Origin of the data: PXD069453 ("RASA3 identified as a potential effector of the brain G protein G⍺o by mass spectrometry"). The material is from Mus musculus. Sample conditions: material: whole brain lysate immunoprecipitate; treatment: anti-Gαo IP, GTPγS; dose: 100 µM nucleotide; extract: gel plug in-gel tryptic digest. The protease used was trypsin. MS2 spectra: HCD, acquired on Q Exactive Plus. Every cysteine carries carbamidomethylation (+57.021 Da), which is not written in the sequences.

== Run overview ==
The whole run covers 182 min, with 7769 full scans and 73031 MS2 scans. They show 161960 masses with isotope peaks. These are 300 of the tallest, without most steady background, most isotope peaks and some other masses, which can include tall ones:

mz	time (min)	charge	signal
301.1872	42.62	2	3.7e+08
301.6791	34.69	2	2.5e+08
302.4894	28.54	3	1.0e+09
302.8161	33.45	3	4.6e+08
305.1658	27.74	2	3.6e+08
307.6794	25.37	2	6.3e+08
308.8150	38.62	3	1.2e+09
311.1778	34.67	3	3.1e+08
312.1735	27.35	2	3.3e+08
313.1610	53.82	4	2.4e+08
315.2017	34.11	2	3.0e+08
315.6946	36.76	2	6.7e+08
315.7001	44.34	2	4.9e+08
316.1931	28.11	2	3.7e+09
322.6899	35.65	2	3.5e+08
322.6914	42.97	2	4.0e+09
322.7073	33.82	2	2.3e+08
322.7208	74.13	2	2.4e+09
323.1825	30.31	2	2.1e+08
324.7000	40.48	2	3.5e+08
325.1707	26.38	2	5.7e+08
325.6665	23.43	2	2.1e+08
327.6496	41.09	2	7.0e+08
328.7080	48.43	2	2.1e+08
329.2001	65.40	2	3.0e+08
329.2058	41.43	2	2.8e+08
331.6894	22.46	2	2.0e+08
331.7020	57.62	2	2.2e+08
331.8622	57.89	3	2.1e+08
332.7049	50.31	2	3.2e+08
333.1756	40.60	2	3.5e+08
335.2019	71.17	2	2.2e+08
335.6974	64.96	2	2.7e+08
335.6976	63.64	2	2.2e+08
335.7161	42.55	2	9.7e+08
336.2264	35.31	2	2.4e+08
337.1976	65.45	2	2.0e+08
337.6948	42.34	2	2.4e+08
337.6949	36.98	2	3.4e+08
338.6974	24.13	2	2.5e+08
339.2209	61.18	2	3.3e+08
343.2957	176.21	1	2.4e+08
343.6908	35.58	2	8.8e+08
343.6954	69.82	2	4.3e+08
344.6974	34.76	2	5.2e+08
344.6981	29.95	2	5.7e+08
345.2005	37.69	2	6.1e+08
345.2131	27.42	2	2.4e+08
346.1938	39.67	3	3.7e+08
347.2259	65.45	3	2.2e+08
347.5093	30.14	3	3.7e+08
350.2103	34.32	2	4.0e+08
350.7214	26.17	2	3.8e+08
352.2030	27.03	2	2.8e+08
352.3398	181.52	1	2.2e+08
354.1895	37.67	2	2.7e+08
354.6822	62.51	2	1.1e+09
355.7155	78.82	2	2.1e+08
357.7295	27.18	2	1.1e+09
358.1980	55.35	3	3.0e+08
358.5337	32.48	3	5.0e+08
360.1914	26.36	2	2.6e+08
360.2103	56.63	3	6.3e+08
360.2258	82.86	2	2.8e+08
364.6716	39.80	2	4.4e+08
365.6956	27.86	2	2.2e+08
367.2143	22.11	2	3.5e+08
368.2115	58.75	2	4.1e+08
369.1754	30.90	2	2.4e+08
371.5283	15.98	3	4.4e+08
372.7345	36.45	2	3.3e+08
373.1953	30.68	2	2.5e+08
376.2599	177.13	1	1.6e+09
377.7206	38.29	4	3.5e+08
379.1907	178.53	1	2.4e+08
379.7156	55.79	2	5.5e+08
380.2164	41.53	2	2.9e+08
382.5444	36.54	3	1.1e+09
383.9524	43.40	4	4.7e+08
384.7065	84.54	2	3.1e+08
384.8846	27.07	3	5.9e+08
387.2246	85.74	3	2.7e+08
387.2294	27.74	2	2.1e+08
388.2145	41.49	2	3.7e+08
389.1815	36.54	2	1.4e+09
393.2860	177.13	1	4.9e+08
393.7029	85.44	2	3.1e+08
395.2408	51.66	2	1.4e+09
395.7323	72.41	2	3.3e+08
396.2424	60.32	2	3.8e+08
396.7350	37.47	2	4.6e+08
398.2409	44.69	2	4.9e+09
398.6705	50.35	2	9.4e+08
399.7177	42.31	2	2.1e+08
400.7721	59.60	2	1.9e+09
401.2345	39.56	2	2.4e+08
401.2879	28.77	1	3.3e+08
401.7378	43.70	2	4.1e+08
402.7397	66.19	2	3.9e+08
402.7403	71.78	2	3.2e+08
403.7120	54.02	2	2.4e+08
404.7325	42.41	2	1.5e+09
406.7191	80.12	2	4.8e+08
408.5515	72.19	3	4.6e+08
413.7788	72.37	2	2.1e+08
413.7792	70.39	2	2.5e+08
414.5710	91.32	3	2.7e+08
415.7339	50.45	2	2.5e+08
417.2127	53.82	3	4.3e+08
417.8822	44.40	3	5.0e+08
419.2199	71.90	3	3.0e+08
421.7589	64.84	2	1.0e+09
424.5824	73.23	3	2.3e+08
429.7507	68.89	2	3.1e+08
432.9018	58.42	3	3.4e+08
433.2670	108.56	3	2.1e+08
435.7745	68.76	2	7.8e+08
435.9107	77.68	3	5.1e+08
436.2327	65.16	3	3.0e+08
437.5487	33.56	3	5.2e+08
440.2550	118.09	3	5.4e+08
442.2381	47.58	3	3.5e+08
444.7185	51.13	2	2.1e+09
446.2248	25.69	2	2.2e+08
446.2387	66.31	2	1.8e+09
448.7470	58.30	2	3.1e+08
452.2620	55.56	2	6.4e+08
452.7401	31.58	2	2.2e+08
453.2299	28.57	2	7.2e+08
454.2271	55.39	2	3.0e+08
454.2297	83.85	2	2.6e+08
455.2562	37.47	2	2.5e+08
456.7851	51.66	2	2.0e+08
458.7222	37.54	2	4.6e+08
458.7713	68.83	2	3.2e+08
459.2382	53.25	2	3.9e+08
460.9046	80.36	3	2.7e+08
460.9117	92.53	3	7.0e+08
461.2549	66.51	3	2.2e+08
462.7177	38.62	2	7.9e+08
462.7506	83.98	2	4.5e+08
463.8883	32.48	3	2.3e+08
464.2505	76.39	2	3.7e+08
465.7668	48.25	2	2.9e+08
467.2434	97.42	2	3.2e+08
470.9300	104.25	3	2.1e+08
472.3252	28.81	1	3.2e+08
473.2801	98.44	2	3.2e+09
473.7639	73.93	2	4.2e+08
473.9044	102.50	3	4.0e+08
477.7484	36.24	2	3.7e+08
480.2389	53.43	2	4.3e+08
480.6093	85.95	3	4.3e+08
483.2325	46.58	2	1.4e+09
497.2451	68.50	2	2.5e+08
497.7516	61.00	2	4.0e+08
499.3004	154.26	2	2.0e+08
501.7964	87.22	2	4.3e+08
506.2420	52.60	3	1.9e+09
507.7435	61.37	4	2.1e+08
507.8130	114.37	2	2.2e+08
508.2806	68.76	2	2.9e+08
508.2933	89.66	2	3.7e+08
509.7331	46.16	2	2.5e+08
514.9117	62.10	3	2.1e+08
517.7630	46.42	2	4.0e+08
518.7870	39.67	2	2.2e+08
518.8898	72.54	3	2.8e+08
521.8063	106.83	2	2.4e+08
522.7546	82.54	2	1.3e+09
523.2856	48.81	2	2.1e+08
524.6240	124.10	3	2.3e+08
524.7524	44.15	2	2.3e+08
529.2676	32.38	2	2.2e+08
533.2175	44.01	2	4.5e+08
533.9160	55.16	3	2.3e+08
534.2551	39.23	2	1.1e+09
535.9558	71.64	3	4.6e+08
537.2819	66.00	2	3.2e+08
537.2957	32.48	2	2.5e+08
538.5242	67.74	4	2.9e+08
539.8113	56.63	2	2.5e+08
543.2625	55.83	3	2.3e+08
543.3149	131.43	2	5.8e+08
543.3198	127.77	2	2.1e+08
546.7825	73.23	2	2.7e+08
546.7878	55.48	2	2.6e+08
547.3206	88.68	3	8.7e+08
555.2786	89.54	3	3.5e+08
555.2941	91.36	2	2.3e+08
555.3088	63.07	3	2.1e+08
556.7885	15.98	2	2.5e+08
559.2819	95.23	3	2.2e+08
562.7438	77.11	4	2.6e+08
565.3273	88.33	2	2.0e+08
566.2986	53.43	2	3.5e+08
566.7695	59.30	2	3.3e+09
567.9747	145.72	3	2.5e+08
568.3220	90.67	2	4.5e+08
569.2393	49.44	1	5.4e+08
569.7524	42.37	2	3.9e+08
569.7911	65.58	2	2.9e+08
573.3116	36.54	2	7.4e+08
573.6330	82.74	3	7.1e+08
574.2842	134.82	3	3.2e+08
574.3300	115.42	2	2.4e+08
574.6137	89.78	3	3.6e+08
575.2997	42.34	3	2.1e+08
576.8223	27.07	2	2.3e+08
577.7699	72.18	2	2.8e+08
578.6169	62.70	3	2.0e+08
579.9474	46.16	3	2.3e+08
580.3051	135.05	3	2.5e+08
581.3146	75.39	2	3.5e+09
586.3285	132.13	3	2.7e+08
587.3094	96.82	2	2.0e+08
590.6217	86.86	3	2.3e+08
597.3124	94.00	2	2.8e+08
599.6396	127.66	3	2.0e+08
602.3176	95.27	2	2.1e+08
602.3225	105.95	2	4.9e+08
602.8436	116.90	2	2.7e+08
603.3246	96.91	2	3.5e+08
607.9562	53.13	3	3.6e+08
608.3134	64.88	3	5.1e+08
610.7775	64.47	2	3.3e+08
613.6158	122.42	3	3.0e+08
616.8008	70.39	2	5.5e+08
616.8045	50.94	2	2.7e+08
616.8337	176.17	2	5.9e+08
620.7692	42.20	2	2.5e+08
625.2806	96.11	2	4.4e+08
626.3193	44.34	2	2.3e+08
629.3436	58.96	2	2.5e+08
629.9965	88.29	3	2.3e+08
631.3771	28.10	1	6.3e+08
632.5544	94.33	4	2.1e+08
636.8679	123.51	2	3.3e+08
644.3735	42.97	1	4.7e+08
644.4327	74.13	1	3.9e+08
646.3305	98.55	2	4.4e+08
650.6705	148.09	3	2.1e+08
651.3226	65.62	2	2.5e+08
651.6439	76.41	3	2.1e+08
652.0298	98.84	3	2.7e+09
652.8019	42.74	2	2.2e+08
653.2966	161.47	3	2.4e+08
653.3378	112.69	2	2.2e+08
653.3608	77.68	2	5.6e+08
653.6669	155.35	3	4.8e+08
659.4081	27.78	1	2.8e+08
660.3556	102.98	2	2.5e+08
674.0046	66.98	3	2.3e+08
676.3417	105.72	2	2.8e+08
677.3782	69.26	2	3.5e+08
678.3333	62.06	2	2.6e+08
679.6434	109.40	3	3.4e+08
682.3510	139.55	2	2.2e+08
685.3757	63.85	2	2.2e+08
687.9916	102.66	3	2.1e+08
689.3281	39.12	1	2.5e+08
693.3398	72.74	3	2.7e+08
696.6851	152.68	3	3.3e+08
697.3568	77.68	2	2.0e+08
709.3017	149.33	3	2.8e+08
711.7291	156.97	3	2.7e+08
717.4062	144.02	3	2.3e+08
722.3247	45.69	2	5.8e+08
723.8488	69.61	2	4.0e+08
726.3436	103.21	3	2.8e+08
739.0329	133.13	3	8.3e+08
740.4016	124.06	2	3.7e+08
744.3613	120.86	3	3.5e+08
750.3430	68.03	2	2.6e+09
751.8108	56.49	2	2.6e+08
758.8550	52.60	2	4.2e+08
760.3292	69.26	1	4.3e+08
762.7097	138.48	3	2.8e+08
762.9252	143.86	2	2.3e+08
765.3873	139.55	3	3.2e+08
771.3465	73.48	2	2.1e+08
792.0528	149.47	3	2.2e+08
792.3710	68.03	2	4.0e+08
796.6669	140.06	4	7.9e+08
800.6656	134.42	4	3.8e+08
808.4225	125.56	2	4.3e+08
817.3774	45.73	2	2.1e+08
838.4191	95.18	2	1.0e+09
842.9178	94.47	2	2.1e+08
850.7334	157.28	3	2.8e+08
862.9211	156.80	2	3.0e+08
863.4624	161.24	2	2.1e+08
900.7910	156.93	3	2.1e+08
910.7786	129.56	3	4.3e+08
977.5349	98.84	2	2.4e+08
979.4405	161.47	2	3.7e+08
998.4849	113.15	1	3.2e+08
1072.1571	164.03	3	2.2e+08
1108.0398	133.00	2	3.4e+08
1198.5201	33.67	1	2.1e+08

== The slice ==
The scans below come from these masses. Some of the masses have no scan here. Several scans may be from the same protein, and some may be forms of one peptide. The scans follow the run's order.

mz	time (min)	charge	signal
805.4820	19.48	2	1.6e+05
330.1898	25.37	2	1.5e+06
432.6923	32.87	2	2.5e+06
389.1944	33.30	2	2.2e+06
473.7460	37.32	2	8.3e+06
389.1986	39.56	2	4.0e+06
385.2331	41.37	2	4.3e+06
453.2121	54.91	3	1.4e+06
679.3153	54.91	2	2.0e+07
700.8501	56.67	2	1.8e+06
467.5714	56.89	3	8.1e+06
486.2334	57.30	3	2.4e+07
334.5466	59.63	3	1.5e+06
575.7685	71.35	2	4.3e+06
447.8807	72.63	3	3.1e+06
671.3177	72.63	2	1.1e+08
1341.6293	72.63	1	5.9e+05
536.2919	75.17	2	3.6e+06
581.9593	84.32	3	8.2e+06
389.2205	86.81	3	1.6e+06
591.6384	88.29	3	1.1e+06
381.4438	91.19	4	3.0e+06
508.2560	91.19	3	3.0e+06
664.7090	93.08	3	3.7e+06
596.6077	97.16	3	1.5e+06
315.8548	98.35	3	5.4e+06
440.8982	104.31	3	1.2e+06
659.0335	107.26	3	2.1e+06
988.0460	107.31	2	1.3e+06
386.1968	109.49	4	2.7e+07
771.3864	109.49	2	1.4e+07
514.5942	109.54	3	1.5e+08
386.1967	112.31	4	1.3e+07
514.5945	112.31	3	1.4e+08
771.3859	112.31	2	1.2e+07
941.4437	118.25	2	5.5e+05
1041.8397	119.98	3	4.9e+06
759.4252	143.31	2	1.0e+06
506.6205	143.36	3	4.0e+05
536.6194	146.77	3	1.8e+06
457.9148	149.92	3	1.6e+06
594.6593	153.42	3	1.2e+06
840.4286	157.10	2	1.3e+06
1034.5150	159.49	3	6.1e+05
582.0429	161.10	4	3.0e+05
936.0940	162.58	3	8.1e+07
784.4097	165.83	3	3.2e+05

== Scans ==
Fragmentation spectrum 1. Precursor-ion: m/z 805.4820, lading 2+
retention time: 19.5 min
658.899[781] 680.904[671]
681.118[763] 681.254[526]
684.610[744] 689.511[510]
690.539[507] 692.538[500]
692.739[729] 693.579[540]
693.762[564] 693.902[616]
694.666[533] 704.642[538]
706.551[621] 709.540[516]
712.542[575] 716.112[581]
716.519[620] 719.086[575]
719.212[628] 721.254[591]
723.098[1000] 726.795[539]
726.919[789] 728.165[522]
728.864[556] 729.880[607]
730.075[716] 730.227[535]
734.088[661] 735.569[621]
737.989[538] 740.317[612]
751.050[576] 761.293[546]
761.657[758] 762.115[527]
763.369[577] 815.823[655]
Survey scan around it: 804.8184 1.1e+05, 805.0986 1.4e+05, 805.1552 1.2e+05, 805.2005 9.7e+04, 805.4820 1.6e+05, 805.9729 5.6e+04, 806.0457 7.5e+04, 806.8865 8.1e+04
Peak assignments: no ion series assigned
Interpretation: unknown

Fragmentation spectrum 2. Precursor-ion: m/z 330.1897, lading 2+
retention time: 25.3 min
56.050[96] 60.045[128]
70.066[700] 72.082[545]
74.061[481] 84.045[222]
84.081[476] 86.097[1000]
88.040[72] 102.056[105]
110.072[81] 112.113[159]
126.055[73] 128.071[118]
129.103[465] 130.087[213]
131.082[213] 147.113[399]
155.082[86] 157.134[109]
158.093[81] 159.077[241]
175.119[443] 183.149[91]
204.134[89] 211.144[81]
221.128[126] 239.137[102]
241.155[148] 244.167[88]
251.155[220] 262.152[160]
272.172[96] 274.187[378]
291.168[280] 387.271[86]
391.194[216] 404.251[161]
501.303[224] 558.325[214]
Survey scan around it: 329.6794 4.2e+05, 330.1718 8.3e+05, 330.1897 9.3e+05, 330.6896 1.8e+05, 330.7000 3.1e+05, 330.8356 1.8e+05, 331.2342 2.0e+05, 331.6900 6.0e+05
Peak assignments:
* 147.11 = y1
* 204.13 = y2
* 291.17 = y3
* 404.25 = y4
* 501.30 = y5
* 251.16 = y5²⁺
* 558.33 = y6
* 159.08 = b2
* 129.10 = y1-H2O
* 130.09 = y1-NH3
* 74.06 = a1
* 131.08 = a2
* 155.08 = int GP
* 183.15 = int PL-CO
* 211.14 = int PL
* 60.05 = imm S
* 70.07 = imm P
* 84.08 = imm K-NH3
* 86.10 = imm L/I
Interpretation: TGPLSGK
Estimated probability: 99%

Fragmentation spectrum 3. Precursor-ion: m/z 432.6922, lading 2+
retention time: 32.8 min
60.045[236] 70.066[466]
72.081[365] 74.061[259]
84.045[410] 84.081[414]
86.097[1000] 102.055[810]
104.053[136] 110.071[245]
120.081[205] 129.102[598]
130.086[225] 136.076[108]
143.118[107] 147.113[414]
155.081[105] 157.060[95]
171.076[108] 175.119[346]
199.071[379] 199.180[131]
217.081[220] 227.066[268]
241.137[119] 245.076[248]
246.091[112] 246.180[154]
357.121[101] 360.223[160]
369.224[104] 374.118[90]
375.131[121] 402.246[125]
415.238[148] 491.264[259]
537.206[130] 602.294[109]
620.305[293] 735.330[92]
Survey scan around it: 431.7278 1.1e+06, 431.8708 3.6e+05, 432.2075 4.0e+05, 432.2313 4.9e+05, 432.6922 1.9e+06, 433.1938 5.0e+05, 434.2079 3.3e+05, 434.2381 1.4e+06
Peak assignments:
* 147.11 = y1
* 246.18 = y2
* 360.22 = y3
* 491.26 = y4
* 620.31 = y5
* 735.33 = y6
* 245.08 = b2
* 374.12 = b3
* 129.10 = y1-H2O
* 130.09 = y1-NH3
* 602.29 = y5-H2O
* 227.07 = b2-H2O
* 102.06 = a1
* 217.08 = a2
* 357.12 = int EMN-H2O
* 375.13 = int EMN
* 60.05 = imm S
* 72.08 = imm V
* 84.05 = imm E-H2O
* 84.08 = imm K-NH3
* 104.05 = imm M
Interpretation: (ac)-SDEMNVK
Estimated probability: 90%

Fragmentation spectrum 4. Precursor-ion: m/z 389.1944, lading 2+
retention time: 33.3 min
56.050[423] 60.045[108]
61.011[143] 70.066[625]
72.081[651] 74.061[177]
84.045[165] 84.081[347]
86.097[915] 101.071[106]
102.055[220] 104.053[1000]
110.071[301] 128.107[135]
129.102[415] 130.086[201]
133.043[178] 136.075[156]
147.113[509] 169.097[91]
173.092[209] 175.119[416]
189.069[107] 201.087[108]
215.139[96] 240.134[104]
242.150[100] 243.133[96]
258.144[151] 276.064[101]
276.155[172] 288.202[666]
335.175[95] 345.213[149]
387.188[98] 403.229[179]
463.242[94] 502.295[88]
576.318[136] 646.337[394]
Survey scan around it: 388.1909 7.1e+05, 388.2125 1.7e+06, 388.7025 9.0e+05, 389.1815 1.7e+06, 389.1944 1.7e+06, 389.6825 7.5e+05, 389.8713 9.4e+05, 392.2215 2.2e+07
Peak assignments:
* 147.11 = y1
* 276.16 = y2
* 646.34 = y6
* 189.07 = b2
* 129.10 = y1-H2O
* 130.09 = y1-NH3
* 258.14 = y2-H2O
* 387.19 = y3-H2O
* 242.15 = int GAL
* 84.05 = imm E-H2O
* 84.08 = imm K-NH3
* 86.10 = imm L/I
* 102.06 = imm E
* 104.05 = imm M
Interpretation: MGALEEK
Estimated probability: 98%

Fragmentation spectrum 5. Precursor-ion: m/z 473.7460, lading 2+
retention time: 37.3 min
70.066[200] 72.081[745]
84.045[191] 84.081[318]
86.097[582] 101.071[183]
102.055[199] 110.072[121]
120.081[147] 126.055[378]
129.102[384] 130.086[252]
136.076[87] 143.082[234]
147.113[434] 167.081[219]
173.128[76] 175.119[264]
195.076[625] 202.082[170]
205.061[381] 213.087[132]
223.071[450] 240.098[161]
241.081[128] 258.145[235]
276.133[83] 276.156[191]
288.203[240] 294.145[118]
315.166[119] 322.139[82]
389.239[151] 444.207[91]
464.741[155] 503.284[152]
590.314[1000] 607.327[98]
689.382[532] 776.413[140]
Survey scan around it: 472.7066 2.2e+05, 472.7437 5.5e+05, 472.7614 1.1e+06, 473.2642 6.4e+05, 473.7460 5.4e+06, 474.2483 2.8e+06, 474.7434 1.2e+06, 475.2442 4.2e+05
Peak assignments:
* 147.11 = y1
* 276.16 = y2
* 503.28 = y4
* 590.31 = y5
* 689.38 = y6
* 444.21 = b4
* 129.10 = y1-H2O
* 130.09 = y1-NH3
* 258.15 = y2-H2O
* 240.10 = b2-H2O
* 241.08 = b2-NH3
* 101.07 = a1
* 464.74 = p-H2O²⁺
* 315.17 = int SLN
* 72.08 = imm V
* 84.05 = imm E-H2O
* 84.08 = imm K-NH3
* 86.10 = imm L/I
* 102.06 = imm E
Interpretation: QEVSLNEK
Estimated probability: 55%
Also possible: AKDELNEK, 10%; QVESLNEK, 10%; none of these, 25%

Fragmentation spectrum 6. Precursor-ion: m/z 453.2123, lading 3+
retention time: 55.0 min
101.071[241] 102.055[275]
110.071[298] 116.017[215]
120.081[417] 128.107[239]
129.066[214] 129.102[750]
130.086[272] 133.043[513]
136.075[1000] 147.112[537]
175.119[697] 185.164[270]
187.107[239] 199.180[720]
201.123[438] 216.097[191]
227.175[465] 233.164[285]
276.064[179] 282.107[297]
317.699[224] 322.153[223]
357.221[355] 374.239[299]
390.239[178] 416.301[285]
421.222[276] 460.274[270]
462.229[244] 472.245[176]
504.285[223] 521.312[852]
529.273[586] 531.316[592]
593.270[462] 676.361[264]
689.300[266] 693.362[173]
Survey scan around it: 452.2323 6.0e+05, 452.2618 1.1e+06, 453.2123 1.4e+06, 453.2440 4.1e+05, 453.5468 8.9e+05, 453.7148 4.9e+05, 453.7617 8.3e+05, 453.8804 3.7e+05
Peak assignments:
* 175.12 = y1
* 322.15 = y2
* 421.22 = y3
* 593.27 = y5
* 227.18 = b2
* 390.24 = b3
* 357.22 = y3-CH4SO
* 529.27 = y5-CH4SO
* 689.30 = y6-CH4SO
* 199.18 = a2
* 101.07 = imm Q
* 133.04 = imm C(cam)
* 136.08 = imm Y
Interpretation: ILYSQCGDVM(ox)R
Estimated probability: 99%

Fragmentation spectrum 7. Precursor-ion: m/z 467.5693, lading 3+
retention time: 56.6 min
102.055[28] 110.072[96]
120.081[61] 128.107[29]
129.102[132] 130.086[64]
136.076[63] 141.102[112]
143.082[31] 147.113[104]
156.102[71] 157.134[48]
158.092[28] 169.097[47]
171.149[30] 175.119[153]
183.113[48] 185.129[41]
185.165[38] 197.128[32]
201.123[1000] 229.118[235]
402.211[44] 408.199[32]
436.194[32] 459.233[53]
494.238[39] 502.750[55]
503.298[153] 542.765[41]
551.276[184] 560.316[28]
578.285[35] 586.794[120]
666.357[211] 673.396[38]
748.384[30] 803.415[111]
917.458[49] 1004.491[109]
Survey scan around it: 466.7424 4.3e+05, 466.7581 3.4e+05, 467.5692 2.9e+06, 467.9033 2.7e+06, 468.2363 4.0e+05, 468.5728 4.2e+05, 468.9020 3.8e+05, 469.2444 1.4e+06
Peak assignments:
* 175.12 = y1
* 503.30 = y4
* 666.36 = y5
* 803.42 = y6
* 402.21 = y6²⁺
* 917.46 = y7
* 459.23 = y7²⁺
* 1004.49 = y8
* 502.75 = y8²⁺
* 551.28 = y9²⁺
* 586.79 = y10²⁺
* 229.12 = b2
* 158.09 = y1-NH3
* 494.24 = y8-NH3²⁺
* 542.77 = y9-NH3²⁺
* 578.29 = y10-NH3²⁺
* 201.12 = a2
* 141.10 = int AP-CO
* 157.13 = int IA-CO
* 169.10 = int AP
* 185.13 = int IA
* 436.19 = int PSNH
* 110.07 = imm H
* 136.08 = imm Y
Interpretation: DIAPSNHYSLQR
Estimated probability: 99%

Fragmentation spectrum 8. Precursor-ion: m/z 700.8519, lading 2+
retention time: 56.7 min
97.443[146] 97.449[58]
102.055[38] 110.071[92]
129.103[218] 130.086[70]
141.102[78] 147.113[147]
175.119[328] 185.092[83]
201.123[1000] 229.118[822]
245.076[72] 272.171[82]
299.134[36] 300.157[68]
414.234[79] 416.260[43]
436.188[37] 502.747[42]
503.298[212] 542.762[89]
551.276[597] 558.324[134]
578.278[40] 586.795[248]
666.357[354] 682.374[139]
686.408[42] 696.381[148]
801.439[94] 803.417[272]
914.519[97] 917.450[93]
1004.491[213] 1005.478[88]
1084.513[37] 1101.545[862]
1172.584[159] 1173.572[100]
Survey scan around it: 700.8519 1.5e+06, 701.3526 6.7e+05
Same neutral mass as scan 7, in a different charge state and at about the same time. Recurring here: that scan's y1, y4, y5, y6, y8, y8²⁺, y9²⁺ and y10²⁺.
Peak assignments:
* 175.12 = y1
* 416.26 = y3
* 503.30 = y4
* 666.36 = y5
* 803.42 = y6
* 1004.49 = y8
* 502.75 = y8²⁺
* 1101.55 = y9
* 551.28 = y9²⁺
* 1172.58 = y10
* 586.80 = y10²⁺
* 229.12 = b2
* 300.16 = b3
* 1084.51 = y9-NH3
* 542.76 = y9-NH3²⁺
* 578.28 = y10-NH3²⁺
* 201.12 = a2
* 185.09 = int PS
* 299.13 = int PSN
* 110.07 = imm H
Interpretation: DIAPSNHYSLQR
Estimated probability: 99%

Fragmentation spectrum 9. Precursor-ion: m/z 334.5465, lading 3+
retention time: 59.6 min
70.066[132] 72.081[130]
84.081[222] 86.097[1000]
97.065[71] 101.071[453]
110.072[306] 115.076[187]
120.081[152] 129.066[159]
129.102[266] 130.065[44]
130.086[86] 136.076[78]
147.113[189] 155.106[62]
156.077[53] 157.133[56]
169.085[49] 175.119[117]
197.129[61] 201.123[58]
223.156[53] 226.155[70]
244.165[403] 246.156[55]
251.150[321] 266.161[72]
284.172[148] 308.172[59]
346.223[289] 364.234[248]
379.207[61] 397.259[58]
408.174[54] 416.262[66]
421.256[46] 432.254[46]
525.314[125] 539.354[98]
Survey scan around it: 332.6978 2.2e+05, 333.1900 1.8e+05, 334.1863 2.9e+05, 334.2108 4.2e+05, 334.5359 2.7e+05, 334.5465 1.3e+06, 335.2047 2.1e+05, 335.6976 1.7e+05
Peak assignments:
* 147.11 = y1
* 284.17 = y2
* 397.26 = y3
* 525.31 = y5
* 251.15 = b2
* 364.23 = b3
* 129.10 = y1-H2O
* 130.09 = y1-NH3
* 266.16 = y2-H2O
* 346.22 = b3-H2O
* 223.16 = a2
* 101.07 = int GA-CO
* 129.07 = int GA
* 379.21 = int GAIH
* 84.08 = imm K-NH3
* 86.10 = imm L/I
* 110.07 = imm H
Interpretation: HLLLGAIHK
Estimated probability: 99%

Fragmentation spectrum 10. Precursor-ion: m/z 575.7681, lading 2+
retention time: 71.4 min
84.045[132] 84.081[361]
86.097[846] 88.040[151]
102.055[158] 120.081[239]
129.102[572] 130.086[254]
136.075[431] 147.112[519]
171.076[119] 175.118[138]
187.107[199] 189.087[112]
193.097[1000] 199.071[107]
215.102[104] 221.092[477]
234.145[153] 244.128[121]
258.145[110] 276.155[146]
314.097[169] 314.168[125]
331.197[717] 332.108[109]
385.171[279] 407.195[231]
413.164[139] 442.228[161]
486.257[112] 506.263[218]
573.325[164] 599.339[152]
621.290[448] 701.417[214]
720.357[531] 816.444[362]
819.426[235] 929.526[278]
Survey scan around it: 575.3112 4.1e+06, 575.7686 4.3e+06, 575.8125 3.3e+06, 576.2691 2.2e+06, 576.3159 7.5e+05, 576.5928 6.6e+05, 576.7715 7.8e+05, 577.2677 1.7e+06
Peak assignments:
* 147.11 = y1
* 276.16 = y2
* 407.20 = y3
* 506.26 = y4
* 621.29 = y5
* 720.36 = y6
* 819.43 = y7
* 332.11 = b3
* 129.10 = y1-H2O
* 130.09 = y1-NH3
* 258.15 = y2-H2O
* 199.07 = b2-H2O
* 314.10 = b3-H2O
* 413.16 = b4-H2O
* 102.06 = a1
* 189.09 = a2
* 314.17 = int DVV
* 84.05 = imm E-H2O
* 84.08 = imm K-NH3
* 88.04 = imm D
Interpretation: ESDVVDVMEK
Estimated probability: 99%
Another precursor seems to contribute: GYLDKLEPSK (2+), giving b2 221.09, y2 234.15, y3 331.20, y5 573.33, y6 701.42, y7 816.44, y8 929.53

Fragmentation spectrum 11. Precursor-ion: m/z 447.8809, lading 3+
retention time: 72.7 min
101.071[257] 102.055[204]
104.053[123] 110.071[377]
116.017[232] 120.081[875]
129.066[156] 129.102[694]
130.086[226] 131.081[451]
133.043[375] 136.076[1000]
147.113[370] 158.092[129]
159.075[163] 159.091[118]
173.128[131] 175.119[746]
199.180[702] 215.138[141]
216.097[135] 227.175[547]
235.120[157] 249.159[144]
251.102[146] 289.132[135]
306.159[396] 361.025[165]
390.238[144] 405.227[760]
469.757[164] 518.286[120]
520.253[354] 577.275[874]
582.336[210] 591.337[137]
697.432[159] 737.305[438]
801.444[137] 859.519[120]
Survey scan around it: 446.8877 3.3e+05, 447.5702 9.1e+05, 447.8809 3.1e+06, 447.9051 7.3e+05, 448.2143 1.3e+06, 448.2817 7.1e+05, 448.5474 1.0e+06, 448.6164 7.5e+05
Compared with scan 6, this peptide measures about 15.99 Da lighter. Recurring here: that scan's b2, b3 and y1. Moved by the same mass: scan 6's y2 to 306.16, y3 to 405.23, y5 to 577.28.
Peak assignments:
* 175.12 = y1
* 306.16 = y2
* 405.23 = y3
* 520.25 = y4
* 577.28 = y5
* 737.31 = y6
* 227.18 = b2
* 390.24 = b3
* 158.09 = y1-NH3
* 289.13 = y2-NH3
* 199.18 = a2
* 216.10 = int SQ
* 251.10 = int YS
* 101.07 = imm Q
* 104.05 = imm M
* 133.04 = imm C(cam)
* 136.08 = imm Y
Interpretation: ILYSQCGDVMR
Estimated probability: 99%

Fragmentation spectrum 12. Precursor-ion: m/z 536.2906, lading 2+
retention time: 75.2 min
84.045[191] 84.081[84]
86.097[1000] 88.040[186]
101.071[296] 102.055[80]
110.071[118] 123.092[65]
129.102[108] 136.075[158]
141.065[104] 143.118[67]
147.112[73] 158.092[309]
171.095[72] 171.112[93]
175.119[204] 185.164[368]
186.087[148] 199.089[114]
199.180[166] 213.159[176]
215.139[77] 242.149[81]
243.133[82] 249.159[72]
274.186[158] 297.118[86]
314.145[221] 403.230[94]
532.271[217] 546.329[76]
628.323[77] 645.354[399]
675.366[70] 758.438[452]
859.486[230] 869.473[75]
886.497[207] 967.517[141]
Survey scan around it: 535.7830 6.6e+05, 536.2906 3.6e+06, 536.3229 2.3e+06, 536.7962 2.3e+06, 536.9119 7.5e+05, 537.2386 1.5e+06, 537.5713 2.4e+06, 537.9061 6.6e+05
Peak assignments:
* 175.12 = y1
* 274.19 = y2
* 403.23 = y3
* 532.27 = y4
* 645.35 = y5
* 758.44 = y6
* 886.50 = y7
* 186.09 = b2
* 314.15 = b3
* 628.32 = y5-NH3
* 869.47 = y7-NH3
* 297.12 = b3-NH3
* 158.09 = a2
* 215.14 = int LE-CO
* 242.15 = int QL
* 243.13 = int LE
* 84.05 = imm E-H2O
* 86.10 = imm L/I
* 101.07 = imm Q
* 102.06 = imm E
Interpretation: NAQLLEEVR
Estimated probability: 90%

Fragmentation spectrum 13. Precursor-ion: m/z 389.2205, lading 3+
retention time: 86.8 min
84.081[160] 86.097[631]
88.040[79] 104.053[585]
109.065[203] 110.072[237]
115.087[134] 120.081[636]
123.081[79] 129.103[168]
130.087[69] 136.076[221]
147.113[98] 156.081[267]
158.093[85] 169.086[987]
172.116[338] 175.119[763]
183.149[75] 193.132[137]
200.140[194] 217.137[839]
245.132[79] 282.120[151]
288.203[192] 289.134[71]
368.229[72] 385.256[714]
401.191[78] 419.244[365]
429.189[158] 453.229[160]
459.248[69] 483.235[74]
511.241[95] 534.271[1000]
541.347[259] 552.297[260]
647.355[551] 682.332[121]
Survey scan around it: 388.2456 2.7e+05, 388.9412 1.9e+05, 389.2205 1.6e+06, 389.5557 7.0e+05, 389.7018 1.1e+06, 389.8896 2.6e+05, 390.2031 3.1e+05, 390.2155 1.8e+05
Peak assignments:
* 175.12 = y1
* 288.20 = y2
* 385.26 = y3
* 193.13 = y3²⁺
* 541.35 = y5
* 282.12 = b3
* 429.19 = b4
* 682.33 = b7
* 158.09 = y1-NH3
* 368.23 = y3-NH3
* 401.19 = a4
* 86.10 = imm L/I
* 110.07 = imm H
* 120.08 = imm F
Interpretation: GSHFPVGVPLR
Estimated probability: 99%

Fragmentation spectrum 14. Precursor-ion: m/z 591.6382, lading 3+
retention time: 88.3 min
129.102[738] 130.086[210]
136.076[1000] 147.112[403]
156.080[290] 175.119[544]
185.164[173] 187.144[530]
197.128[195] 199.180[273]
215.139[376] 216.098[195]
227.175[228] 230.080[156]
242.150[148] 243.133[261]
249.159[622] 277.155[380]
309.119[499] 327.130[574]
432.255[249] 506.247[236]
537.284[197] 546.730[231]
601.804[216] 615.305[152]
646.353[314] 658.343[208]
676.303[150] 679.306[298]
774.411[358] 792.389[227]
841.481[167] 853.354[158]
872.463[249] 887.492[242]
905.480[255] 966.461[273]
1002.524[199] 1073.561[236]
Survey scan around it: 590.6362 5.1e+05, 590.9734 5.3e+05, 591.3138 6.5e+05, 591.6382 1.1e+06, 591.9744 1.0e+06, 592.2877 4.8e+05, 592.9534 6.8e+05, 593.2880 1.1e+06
Peak assignments:
* 175.12 = y1
* 432.26 = y3
* 646.35 = y5
* 774.41 = y6
* 887.49 = y7
* 1002.52 = y8
* 1073.56 = y9
* 537.28 = y9²⁺
* 601.80 = y10²⁺
* 658.34 = y11²⁺
* 327.13 = b3-H2O
Interpretation: ESQLLEADLQVDKER
Estimated probability: 99%

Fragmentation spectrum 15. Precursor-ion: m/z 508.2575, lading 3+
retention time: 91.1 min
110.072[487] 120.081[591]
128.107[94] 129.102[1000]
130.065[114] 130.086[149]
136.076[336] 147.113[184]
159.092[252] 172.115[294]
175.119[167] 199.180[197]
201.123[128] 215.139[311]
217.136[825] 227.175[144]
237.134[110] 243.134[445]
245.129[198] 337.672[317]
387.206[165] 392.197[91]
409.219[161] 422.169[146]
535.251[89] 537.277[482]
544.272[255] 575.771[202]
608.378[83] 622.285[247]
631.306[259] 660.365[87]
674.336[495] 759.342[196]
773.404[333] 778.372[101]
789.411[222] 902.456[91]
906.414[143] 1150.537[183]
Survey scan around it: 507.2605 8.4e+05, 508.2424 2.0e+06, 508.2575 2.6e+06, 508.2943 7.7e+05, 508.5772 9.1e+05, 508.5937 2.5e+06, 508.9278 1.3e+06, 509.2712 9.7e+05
Peak assignments:
* 147.11 = y1
* 422.17 = y3
* 535.25 = y4
* 622.29 = y5
* 759.34 = y6
* 906.41 = y7
* 1150.54 = y9
* 575.77 = y9²⁺
* 245.13 = b2
* 631.31 = b10²⁺
* 129.10 = y1-H2O
* 130.09 = y1-NH3
* 217.14 = a2
* 392.20 = int PFF
* 110.07 = imm H
* 120.08 = imm F
Interpretation: MIKPFFHSLCDK
Estimated probability: 99%

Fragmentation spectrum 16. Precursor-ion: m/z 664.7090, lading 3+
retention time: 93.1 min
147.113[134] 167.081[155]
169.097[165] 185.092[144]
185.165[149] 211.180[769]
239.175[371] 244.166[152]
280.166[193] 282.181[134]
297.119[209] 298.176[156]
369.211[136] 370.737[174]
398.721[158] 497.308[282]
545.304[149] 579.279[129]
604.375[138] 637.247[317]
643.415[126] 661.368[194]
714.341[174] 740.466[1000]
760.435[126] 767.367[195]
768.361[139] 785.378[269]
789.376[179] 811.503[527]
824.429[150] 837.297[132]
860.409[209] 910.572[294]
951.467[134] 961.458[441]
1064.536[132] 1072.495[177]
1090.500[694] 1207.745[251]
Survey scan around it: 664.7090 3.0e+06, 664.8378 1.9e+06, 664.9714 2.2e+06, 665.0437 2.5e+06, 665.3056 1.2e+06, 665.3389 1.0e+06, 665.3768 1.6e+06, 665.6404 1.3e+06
Peak assignments:
* 147.11 = y1
* 244.17 = y2
* 643.42 = y6
* 740.47 = y7
* 370.74 = y7²⁺
* 811.50 = y8
* 910.57 = y9
* 1207.75 = y12
* 604.38 = y12²⁺
* 714.34 = b7
* 785.38 = b8
* 297.12 = b3-NH3
* 767.37 = b8-H2O
* 1064.54 = b11-H2O
* 167.08 = int PS-H2O
* 169.10 = int AP
* 185.09 = int PS
* 280.17 = int PSL-H2O
* 282.18 = int PAL
* 298.18 = int PSL
* 369.21 = int APSL
* 497.31 = int PALSK
Interpretation: QGQETAVAPSLVAPALSKPK
Estimated probability: 90%

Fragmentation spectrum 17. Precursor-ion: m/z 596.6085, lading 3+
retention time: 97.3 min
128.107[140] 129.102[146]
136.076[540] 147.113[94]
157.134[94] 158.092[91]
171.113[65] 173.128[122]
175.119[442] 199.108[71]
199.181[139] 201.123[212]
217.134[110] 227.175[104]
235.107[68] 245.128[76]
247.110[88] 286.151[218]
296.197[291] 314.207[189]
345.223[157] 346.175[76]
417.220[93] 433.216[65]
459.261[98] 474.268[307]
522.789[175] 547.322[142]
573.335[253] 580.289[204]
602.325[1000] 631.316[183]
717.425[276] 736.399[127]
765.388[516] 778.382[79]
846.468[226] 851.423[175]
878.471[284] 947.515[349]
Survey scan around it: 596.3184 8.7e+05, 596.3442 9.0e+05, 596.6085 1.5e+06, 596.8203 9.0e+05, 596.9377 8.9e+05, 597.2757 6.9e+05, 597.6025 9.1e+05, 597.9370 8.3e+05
Peak assignments:
* 175.12 = y1
* 345.22 = y3
* 474.27 = y4
* 573.34 = y5
* 736.40 = y6
* 851.42 = y7
* 158.09 = y1-NH3
* 235.11 = b4-H2O²⁺
* 136.08 = imm Y
Interpretation: N(deam)KDQGTYEDYVEGLR
Estimated probability: 65%
Also possible: NKDQ(deam)GTYEDYVEGLR, 20%; none of these, 15%

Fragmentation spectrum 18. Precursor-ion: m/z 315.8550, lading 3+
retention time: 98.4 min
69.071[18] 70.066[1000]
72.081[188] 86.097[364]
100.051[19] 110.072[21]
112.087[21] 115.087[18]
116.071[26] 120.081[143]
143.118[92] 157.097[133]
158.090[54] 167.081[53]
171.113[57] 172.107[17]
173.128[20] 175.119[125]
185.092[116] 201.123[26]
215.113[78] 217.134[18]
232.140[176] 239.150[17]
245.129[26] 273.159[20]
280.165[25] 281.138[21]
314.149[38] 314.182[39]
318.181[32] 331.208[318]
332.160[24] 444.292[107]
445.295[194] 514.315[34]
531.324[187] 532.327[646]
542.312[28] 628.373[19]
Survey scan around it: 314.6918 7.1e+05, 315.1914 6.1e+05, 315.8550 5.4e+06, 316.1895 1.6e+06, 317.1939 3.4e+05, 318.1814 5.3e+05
Peak assignments:
* 175.12 = y1
* 158.09 = y1-NH3
* 628.37 = y5-H2O
* 86.10 = imm L/I
* 112.09 = imm R-NH3
Interpretation: LWKITER
Estimated probability: 50%
Also possible: none of these, 50%

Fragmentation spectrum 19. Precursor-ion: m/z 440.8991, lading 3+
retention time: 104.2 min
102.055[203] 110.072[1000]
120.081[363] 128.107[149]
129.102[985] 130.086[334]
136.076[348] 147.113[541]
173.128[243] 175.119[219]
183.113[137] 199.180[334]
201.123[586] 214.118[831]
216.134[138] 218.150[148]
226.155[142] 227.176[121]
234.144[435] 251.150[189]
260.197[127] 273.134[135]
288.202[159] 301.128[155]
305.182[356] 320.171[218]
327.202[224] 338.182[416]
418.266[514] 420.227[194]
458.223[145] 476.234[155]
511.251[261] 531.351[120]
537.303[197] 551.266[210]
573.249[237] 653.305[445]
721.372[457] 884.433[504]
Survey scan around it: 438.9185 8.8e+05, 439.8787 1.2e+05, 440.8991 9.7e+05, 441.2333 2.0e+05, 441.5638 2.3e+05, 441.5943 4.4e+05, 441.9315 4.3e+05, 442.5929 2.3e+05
Peak assignments:
* 147.11 = y1
* 260.20 = y2
* 420.23 = y3
* 551.27 = y4
* 721.37 = y6
* 884.43 = y7
* 511.25 = y8²⁺
* 129.10 = y1-H2O
* 130.09 = y1-NH3
* 320.17 = int SLH-H2O
* 338.18 = int SLH
* 110.07 = imm H
* 136.08 = imm Y
Interpretation: VSLHYGIMCLK
Estimated probability: 99%

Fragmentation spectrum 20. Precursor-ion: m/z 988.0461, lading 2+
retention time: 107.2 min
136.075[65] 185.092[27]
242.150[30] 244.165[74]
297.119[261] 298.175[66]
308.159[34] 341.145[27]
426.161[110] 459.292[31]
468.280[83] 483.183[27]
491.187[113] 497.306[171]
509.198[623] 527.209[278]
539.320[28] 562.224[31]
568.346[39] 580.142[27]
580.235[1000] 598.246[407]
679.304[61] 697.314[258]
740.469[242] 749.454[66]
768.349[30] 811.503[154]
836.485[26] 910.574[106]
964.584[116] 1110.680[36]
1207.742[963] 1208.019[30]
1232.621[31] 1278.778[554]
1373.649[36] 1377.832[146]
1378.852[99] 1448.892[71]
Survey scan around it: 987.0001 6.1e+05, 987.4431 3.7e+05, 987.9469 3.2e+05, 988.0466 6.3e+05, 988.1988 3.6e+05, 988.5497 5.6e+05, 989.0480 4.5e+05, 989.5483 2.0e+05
Relative to scan 16, the neutral mass is about 17.03 Da lighter. The peaks in common include that scan's y2, y7, y8, y9 and y12. Moved by the same mass: that scan's b7 to 697.31, b8 to 768.35.
Peak assignments:
* 244.17 = y2
* 459.29 = y4
* 740.47 = y7
* 811.50 = y8
* 910.57 = y9
* 1110.68 = y11
* 1207.74 = y12
* 1278.78 = y13
* 1448.89 = y15
* 297.12 = b3
* 426.16 = b4
* 527.21 = b5
* 598.25 = b6
* 697.31 = b7
* 768.35 = b8
* 509.20 = b5-H2O
* 580.24 = b6-H2O
* 679.30 = b7-H2O
* 185.09 = int PS
* 242.15 = int AVA
* 298.18 = int PSL
* 468.28 = int PSLVA
* 497.31 = int PALSK
Interpretation: (pyro)-QGQETAVAPSLVAPALSKPK
Estimated probability: 99%

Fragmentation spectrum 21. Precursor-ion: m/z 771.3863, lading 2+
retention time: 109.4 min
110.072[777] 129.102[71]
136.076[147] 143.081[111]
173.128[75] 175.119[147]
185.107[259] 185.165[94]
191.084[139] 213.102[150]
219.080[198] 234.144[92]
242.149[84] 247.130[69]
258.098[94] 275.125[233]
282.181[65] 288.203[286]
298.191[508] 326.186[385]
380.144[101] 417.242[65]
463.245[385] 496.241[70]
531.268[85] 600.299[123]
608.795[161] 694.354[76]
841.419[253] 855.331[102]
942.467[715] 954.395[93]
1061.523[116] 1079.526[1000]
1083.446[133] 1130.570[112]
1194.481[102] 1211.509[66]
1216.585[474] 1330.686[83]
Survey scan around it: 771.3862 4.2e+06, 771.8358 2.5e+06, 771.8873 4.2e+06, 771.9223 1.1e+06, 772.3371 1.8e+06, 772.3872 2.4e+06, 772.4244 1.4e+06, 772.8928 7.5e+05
Peak assignments:
* 175.12 = y1
* 288.20 = y2
* 417.24 = y3
* 694.35 = y5
* 841.42 = y6
* 942.47 = y7
* 1079.53 = y8
* 600.30 = b4
* 1061.52 = y8-H2O
* 531.27 = y8-H2O²⁺
* 110.07 = imm H
* 136.08 = imm Y
Interpretation: IWYHTFYNELR
Estimated probability: 90%
Another precursor seems to contribute: SMIQEVDEDFDSK (2+), giving b2 219.08, y2 234.14, y4 496.24, y7 855.33, y9 1083.45, y10 1211.51

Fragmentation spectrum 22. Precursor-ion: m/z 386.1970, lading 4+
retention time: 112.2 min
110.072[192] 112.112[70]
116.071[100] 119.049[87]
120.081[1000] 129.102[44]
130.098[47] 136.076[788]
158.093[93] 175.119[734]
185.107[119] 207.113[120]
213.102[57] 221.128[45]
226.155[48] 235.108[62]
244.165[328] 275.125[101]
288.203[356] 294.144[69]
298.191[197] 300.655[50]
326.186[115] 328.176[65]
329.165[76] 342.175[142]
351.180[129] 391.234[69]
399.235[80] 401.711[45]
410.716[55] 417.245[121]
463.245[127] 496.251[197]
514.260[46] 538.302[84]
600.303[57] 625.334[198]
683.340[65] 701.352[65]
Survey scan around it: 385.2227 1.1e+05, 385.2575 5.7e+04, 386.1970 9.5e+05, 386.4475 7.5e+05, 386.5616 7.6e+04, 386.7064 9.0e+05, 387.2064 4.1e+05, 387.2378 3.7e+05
Peak assignments:
* 175.12 = y1
* 463.25 = b3
* 600.30 = b4
* 300.66 = b4²⁺
* 701.35 = b5
* 351.18 = b5²⁺
* 158.09 = y1-NH3
* 683.34 = b5-H2O
* 342.18 = b5-H2O²⁺
* 110.07 = imm H
* 120.08 = imm F
* 136.08 = imm Y
Interpretation: IWYHTFYNELR
Estimated probability: 90%

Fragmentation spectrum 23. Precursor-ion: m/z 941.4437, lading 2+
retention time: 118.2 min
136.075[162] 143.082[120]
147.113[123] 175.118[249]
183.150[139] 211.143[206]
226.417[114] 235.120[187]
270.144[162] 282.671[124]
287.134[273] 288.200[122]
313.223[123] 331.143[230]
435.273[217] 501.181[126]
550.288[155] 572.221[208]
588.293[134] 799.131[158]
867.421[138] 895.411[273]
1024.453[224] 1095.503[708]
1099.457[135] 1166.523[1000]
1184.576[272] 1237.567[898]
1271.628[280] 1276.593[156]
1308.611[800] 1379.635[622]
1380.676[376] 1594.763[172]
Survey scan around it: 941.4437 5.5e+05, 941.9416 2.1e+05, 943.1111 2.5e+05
Peak assignments:
* 175.12 = y1
* 288.20 = y2
* 435.27 = y3
* 550.29 = y4
* 895.41 = y7
* 1024.45 = y8
* 1095.50 = y9
* 1166.52 = y10
* 1237.57 = y11
* 1308.61 = y12
* 1379.64 = y13
* 1594.76 = y15
* 270.14 = b3-H2O
* 143.08 = int AA
* 287.13 = int SQA
Interpretation: TSVSQAAAAAESEEDFLR
Estimated probability: 99%

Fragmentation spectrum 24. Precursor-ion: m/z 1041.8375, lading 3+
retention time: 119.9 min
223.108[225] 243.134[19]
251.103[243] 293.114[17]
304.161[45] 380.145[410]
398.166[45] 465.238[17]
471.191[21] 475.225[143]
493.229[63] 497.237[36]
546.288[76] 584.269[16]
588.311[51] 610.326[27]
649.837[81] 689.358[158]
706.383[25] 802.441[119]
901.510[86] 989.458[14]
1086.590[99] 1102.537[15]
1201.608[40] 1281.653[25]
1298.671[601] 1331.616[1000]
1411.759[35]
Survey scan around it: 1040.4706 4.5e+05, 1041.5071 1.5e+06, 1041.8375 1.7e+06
Peak assignments:
* 304.16 = y2
* 475.23 = y4
* 588.31 = y5
* 689.36 = y6
* 802.44 = y7
* 901.51 = y8
* 1086.59 = y10
* 1201.61 = y11
* 1298.67 = y12
* 649.84 = y12²⁺
* 1411.76 = y13
* 706.38 = y13²⁺
* 1281.65 = y12-NH3
* 223.11 = int SY-CO
* 243.13 = int LE
* 251.10 = int SY
* 293.11 = int YE
* 380.15 = int SYE
* 398.17 = int PDGQ
* 493.23 = int SYEL
* 497.24 = int PDGQV
Interpretation: EMVTAAASSSLERSYELPDGQVITIGNER
Estimated probability: 90%

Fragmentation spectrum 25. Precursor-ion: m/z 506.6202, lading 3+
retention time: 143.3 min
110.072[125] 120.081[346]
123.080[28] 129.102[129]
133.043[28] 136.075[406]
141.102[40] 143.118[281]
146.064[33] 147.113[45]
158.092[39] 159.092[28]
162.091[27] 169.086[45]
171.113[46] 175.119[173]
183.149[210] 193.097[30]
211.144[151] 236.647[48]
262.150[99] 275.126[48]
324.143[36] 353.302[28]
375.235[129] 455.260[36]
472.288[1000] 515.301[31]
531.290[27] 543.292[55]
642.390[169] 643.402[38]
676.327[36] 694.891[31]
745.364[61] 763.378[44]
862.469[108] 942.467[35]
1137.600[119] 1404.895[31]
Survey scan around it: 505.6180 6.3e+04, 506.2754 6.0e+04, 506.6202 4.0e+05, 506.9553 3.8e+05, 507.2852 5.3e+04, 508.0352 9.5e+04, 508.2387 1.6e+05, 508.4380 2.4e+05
Peak assignments:
* 175.12 = y1
* 262.15 = y2
* 375.24 = y3
* 472.29 = y4
* 236.65 = y4²⁺
* 642.39 = y6
* 862.47 = y8
* 1137.60 = y11
* 171.11 = b2
* 158.09 = y1-NH3
* 455.26 = y4-NH3
* 143.12 = a2
* 183.15 = int PL-CO
* 211.14 = int PL
* 543.29 = int PLAGFG
* 120.08 = imm F
* 136.08 = imm Y
Interpretation: AVPLAGFGYGLPISR
Estimated probability: 99%

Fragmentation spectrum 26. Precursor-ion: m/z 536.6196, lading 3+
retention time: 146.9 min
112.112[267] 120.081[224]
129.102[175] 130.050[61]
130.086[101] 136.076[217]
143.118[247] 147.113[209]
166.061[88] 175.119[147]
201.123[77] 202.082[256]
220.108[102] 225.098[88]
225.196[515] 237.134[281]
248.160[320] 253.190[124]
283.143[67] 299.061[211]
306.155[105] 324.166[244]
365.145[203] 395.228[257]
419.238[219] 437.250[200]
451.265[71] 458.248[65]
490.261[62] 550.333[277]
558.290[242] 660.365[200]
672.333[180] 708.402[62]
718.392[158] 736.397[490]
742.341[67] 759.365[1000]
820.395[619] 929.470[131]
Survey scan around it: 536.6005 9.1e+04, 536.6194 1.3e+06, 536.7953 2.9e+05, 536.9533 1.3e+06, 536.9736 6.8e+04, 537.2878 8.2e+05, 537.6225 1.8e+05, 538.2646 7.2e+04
Peak assignments:
* 147.11 = y1
* 248.16 = y2
* 395.23 = y3
* 558.29 = y4
* 672.33 = y5
* 759.37 = y6
* 929.47 = y8
* 237.13 = b2
* 324.17 = b3
* 437.25 = b4
* 550.33 = b5
* 736.40 = b7
* 129.10 = y1-H2O
* 130.09 = y1-NH3
* 742.34 = y6-NH3
* 306.16 = b3-H2O
* 419.24 = b4-H2O
* 718.39 = b7-H2O
* 708.40 = a7
* 201.12 = int SL
* 202.08 = int SN
* 225.10 = int HS
* 365.15 = int SNY
* 451.27 = int HSLL
* 120.08 = imm F
* 136.08 = imm Y
Interpretation: VHSLLEGISNYFTK
Estimated probability: 99%

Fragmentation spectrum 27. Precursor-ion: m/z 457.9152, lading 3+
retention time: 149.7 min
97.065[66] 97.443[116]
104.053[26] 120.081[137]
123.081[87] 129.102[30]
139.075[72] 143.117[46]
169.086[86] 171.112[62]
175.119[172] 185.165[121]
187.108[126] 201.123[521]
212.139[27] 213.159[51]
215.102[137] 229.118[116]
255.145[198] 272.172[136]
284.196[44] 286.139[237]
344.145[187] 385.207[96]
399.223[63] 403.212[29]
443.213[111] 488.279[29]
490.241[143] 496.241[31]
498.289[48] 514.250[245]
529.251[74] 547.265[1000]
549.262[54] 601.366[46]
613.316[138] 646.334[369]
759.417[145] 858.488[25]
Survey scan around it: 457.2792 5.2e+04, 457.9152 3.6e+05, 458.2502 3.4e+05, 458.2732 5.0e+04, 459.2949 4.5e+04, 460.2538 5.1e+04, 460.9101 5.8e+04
Peak assignments:
* 175.12 = y1
* 272.17 = y2
* 403.21 = y3
* 490.24 = y4
* 547.27 = y5
* 646.33 = y6
* 759.42 = y7
* 858.49 = y8
* 229.12 = b2
* 344.15 = b3
* 443.21 = b4
* 514.25 = b5
* 613.32 = b6
* 255.15 = y2-NH3
* 529.25 = y5-H2O
* 496.24 = b5-H2O
* 201.12 = a2
* 143.12 = int VA-CO
* 171.11 = int VA
* 185.17 = int VL-CO
* 187.11 = int DV-CO
* 213.16 = int VL
* 215.10 = int DV
* 284.20 = int AVL
* 286.14 = int DVA
* 385.21 = int DVAV
* 399.22 = int LDVA
* 104.05 = imm M
Interpretation: DLDVAVLVGSMPR
Estimated probability: 99%

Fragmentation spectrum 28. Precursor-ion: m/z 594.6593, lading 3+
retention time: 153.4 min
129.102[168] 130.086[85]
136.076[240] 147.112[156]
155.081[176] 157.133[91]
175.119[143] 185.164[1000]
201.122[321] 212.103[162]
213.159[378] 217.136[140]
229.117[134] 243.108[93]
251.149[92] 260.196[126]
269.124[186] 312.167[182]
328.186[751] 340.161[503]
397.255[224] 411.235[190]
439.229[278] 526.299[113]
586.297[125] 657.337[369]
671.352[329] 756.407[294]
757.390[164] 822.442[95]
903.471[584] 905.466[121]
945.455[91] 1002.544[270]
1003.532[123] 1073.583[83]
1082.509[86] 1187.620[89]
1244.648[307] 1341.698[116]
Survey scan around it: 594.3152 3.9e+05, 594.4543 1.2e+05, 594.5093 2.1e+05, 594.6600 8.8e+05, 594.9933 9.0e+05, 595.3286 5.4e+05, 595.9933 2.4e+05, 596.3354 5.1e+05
Peak assignments:
* 147.11 = y1
* 260.20 = y2
* 397.26 = y3
* 526.30 = y4
* 657.34 = y5
* 756.41 = y6
* 903.47 = y7
* 1002.54 = y8
* 1073.58 = y9
* 1187.62 = y11
* 1244.65 = y12
* 1341.70 = y13
* 671.35 = y13²⁺
* 213.16 = b2
* 328.19 = b3
* 129.10 = y1-H2O
* 130.09 = y1-NH3
* 185.16 = a2
* 155.08 = int PG
* 201.12 = int ID-CO
* 212.10 = int PGG
* 229.12 = int ID
* 243.11 = int GGGA
* 251.15 = int HL
* 269.12 = int PGGG
* 340.16 = int PGGGA
* 439.23 = int PGGGAV
Interpretation: VIDLPGGGAVFVMEHLK
Estimated probability: 99%

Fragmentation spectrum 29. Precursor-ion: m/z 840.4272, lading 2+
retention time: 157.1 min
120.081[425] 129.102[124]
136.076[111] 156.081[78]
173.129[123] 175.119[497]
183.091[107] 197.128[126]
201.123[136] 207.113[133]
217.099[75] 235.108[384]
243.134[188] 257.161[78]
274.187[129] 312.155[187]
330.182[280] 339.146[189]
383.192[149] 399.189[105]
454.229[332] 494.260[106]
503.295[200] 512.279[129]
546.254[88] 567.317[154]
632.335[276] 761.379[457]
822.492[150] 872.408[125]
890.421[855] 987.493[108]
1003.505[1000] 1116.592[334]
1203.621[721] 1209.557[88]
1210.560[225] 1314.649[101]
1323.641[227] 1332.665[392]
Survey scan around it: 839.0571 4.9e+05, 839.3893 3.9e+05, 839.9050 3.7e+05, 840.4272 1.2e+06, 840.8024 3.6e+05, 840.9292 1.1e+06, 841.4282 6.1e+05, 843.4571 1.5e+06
Peak assignments:
* 175.12 = y1
* 274.19 = y2
* 503.30 = y4
* 632.34 = y5
* 761.38 = y6
* 890.42 = y7
* 1003.51 = y8
* 1116.59 = y9
* 1203.62 = y10
* 1332.67 = y11
* 235.11 = b2
* 257.16 = y2-NH3
* 872.41 = y7-H2O
* 1314.65 = y11-H2O
* 217.10 = b2-H2O
* 330.18 = b3-H2O
* 546.25 = b5-H2O
* 207.11 = a2
* 173.13 = int SI-CO
* 201.12 = int SI
* 243.13 = int IE
* 120.08 = imm F
Interpretation: FSIESLLEEETQVR
Estimated probability: 99%

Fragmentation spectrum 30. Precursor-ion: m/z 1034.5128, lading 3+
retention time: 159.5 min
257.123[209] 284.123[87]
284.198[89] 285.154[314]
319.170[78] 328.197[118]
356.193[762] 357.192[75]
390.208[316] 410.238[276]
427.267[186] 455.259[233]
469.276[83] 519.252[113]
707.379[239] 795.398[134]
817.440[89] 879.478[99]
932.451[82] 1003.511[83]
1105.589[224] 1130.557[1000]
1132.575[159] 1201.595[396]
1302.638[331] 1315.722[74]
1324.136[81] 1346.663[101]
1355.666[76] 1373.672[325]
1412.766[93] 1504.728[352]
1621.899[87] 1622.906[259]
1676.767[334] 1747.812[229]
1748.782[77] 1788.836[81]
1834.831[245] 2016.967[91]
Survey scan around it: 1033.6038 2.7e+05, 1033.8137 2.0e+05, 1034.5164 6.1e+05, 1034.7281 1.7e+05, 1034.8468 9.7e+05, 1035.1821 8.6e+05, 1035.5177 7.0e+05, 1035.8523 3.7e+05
Peak assignments:
* 319.17 = y3
* 390.21 = y4
* 519.25 = y5
* 795.40 = y7
* 932.45 = y8
* 1130.56 = y10
* 1201.60 = y11
* 1302.64 = y12
* 1373.67 = y13
* 1504.73 = y14
* 1676.77 = y16
* 1747.81 = y17
* 1834.83 = y18
* 1324.14 = y26²⁺
* 285.15 = b3
* 356.19 = b4
* 455.26 = b5
* 1355.67 = y13-H2O
* 879.48 = b9-H2O
* 328.20 = a4
* 427.27 = a5
* 257.12 = int GQA
* 284.20 = int AVL
Interpretation: VGQAVLDTLEGALSAGDMATAPTHYLEAGSR
Estimated probability: 99%

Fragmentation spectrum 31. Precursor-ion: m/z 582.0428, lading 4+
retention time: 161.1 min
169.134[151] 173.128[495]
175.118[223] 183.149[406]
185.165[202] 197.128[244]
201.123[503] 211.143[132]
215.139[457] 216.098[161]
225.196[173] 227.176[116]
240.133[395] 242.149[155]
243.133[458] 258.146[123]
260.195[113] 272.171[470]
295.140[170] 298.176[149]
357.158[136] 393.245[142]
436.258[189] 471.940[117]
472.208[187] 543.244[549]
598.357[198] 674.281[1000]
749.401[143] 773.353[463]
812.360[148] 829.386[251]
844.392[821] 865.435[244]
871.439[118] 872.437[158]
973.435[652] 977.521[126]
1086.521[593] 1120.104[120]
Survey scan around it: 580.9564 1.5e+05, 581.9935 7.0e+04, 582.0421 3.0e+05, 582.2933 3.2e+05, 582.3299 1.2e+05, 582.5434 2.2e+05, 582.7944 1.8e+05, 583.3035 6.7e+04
Peak assignments:
* 175.12 = y1
* 472.21 = y3
* 543.24 = y4
* 674.28 = y5
* 773.35 = y6
* 844.39 = y7
* 973.44 = y8
* 1086.52 = y9
* 258.15 = b2
* 829.39 = b7
* 240.13 = b2-H2O
* 436.26 = b4-H2O
* 812.36 = b7-NH3
* 169.13 = int PV-CO
* 173.13 = int LS-CO
* 183.15 = int PL-CO
* 197.13 = int PV
* 201.12 = int LS
* 211.14 = int PL
* 215.14 = int LE-CO
* 216.10 = int TN
* 227.18 = int IL
* 243.13 = int LE
* 298.18 = int PLS
* 357.16 = int PVC
Interpretation: EKPVCTNPLSILEAVMAHCR
Estimated probability: 99%

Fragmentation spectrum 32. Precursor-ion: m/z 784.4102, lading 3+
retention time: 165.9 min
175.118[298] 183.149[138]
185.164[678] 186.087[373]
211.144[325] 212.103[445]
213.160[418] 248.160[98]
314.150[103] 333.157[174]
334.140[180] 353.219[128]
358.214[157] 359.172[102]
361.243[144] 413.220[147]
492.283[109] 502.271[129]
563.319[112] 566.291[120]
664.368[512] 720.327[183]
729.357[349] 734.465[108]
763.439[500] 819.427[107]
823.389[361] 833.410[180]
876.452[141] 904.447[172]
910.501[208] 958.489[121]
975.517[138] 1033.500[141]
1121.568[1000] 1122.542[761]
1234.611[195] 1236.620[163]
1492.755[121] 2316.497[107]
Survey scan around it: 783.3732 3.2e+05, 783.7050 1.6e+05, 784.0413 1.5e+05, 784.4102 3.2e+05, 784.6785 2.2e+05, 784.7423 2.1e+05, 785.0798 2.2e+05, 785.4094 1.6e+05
Peak assignments:
* 248.16 = y2
* 361.24 = y3
* 492.28 = y4
* 563.32 = y5
* 664.37 = y6
* 763.44 = y7
* 910.50 = y8
* 1236.62 = y11
* 1492.76 = y14
* 213.16 = b2
* 502.27 = b5
* 353.22 = b4-H2O
* 185.16 = a2
* 333.16 = int FAN
* 358.21 = int PLF
* 359.17 = int PNF
Interpretation: LVASMPLFANADPNFVTAMLTK
Estimated probability: 99%

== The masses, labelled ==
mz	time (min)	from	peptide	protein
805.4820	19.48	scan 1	unlabelled	-
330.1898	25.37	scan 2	TGPLSGK	Ddx5
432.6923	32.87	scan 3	(ac)-SDEMNVK	Myl6
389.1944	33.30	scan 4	MGALEEK	Ppfia3
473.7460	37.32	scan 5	QEVSLNEK (uncertain)	-
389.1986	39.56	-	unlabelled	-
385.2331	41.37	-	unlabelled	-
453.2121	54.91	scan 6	ILYSQCGDVM(ox)R	Myl6
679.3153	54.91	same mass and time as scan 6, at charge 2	ILYSQCGDVM(ox)R	Myl6
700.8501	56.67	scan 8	DIAPSNHYSLQR	Ugt8
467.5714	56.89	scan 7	DIAPSNHYSLQR	Ugt8
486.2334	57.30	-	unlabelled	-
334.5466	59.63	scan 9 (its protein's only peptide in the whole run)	HLLLGAIHK	Ttc39c (rests on one peptide)
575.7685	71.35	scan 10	ESDVVDVMEK	Sorbs2
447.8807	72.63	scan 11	ILYSQCGDVMR	Myl6
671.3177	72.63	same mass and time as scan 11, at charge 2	ILYSQCGDVMR	Myl6
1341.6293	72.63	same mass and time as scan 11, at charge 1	ILYSQCGDVMR	Myl6
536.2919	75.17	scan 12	NAQLLEEVR	Erc2
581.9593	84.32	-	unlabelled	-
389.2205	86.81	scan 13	GSHFPVGVPLR	Plekha5
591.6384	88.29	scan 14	ESQLLEADLQVDKER	Ophn1
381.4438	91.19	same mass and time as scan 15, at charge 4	MIKPFFHSLCDK	Txn
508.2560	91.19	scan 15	MIKPFFHSLCDK	Txn
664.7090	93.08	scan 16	QGQETAVAPSLVAPALSKPK	Mapre1
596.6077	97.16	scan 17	N(deam)KDQGTYEDYVEGLR (site uncertain)	Myl6
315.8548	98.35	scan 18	LWKITER (only a guess)	Ppp2r2c, if the peptide is right
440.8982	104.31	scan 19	VSLHYGIMCLK	Ppfia3
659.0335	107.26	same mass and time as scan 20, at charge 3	(pyro)-QGQETAVAPSLVAPALSKPK	Mapre1
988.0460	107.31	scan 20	(pyro)-QGQETAVAPSLVAPALSKPK	Mapre1
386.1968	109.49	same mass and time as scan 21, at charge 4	IWYHTFYNELR	Actbl2
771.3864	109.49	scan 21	IWYHTFYNELR	Actbl2
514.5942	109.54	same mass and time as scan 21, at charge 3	IWYHTFYNELR	Actbl2
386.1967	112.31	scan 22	IWYHTFYNELR	Actbl2
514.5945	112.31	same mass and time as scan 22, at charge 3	IWYHTFYNELR	Actbl2
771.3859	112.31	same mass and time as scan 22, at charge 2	IWYHTFYNELR	Actbl2
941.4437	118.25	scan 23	TSVSQAAAAAESEEDFLR	Tpgs1
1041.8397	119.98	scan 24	EMVTAAASSSLERSYELPDGQVITIGNER	Actbl2
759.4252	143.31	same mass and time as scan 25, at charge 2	AVPLAGFGYGLPISR	Pdk1
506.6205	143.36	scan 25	AVPLAGFGYGLPISR	Pdk1
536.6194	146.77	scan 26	VHSLLEGISNYFTK	Kctd6
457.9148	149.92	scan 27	DLDVAVLVGSMPR	Mdh1
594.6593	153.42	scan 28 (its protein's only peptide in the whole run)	VIDLPGGGAVFVMEHLK	Fn3k (rests on one peptide)
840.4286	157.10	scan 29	FSIESLLEEETQVR	Sorbs2
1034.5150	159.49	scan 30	VGQAVLDTLEGALSAGDMATAPTHYLEAGSR	Tpgs1
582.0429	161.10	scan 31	EKPVCTNPLSILEAVMAHCR	Cttnbp2
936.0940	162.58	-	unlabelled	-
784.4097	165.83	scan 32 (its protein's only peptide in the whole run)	LVASMPLFANADPNFVTAMLTK	Hcn2 (rests on one peptide)

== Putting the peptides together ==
- Scans 3, 6, 11 and 17: 3 peptides of Myosin light polypeptide 6 (Myl6, Q60605). These scans cover residues 27-37, 57-63 and 80-94 of its 151 residues.
- Scans 4 and 19: 2 peptides of Liprin-alpha-3 (Ppfia3, P60469). These scans cover residues 453-459 and 1005-1015 of its 1194 residues.
- Scans 10 and 29: 2 peptides of Sorbin and SH3 domain-containing protein 2 (Sorbs2, Q3UTJ2). These scans cover residues 629-642 and 1144-1153 of its 1180 residues.
- Scans 21, 22 and 24: 2 peptides of Beta-actin-like protein 2 (Actbl2, Q8BFZ3). These scans cover residues 86-96 and 227-255 of its 376 residues.
- Scans 23 and 30: 2 peptides of Tubulin polyglutamylase complex subunit 1 (Tpgs1, Q99MS8). These scans cover residues 35-52 and 229-259 of its 303 residues.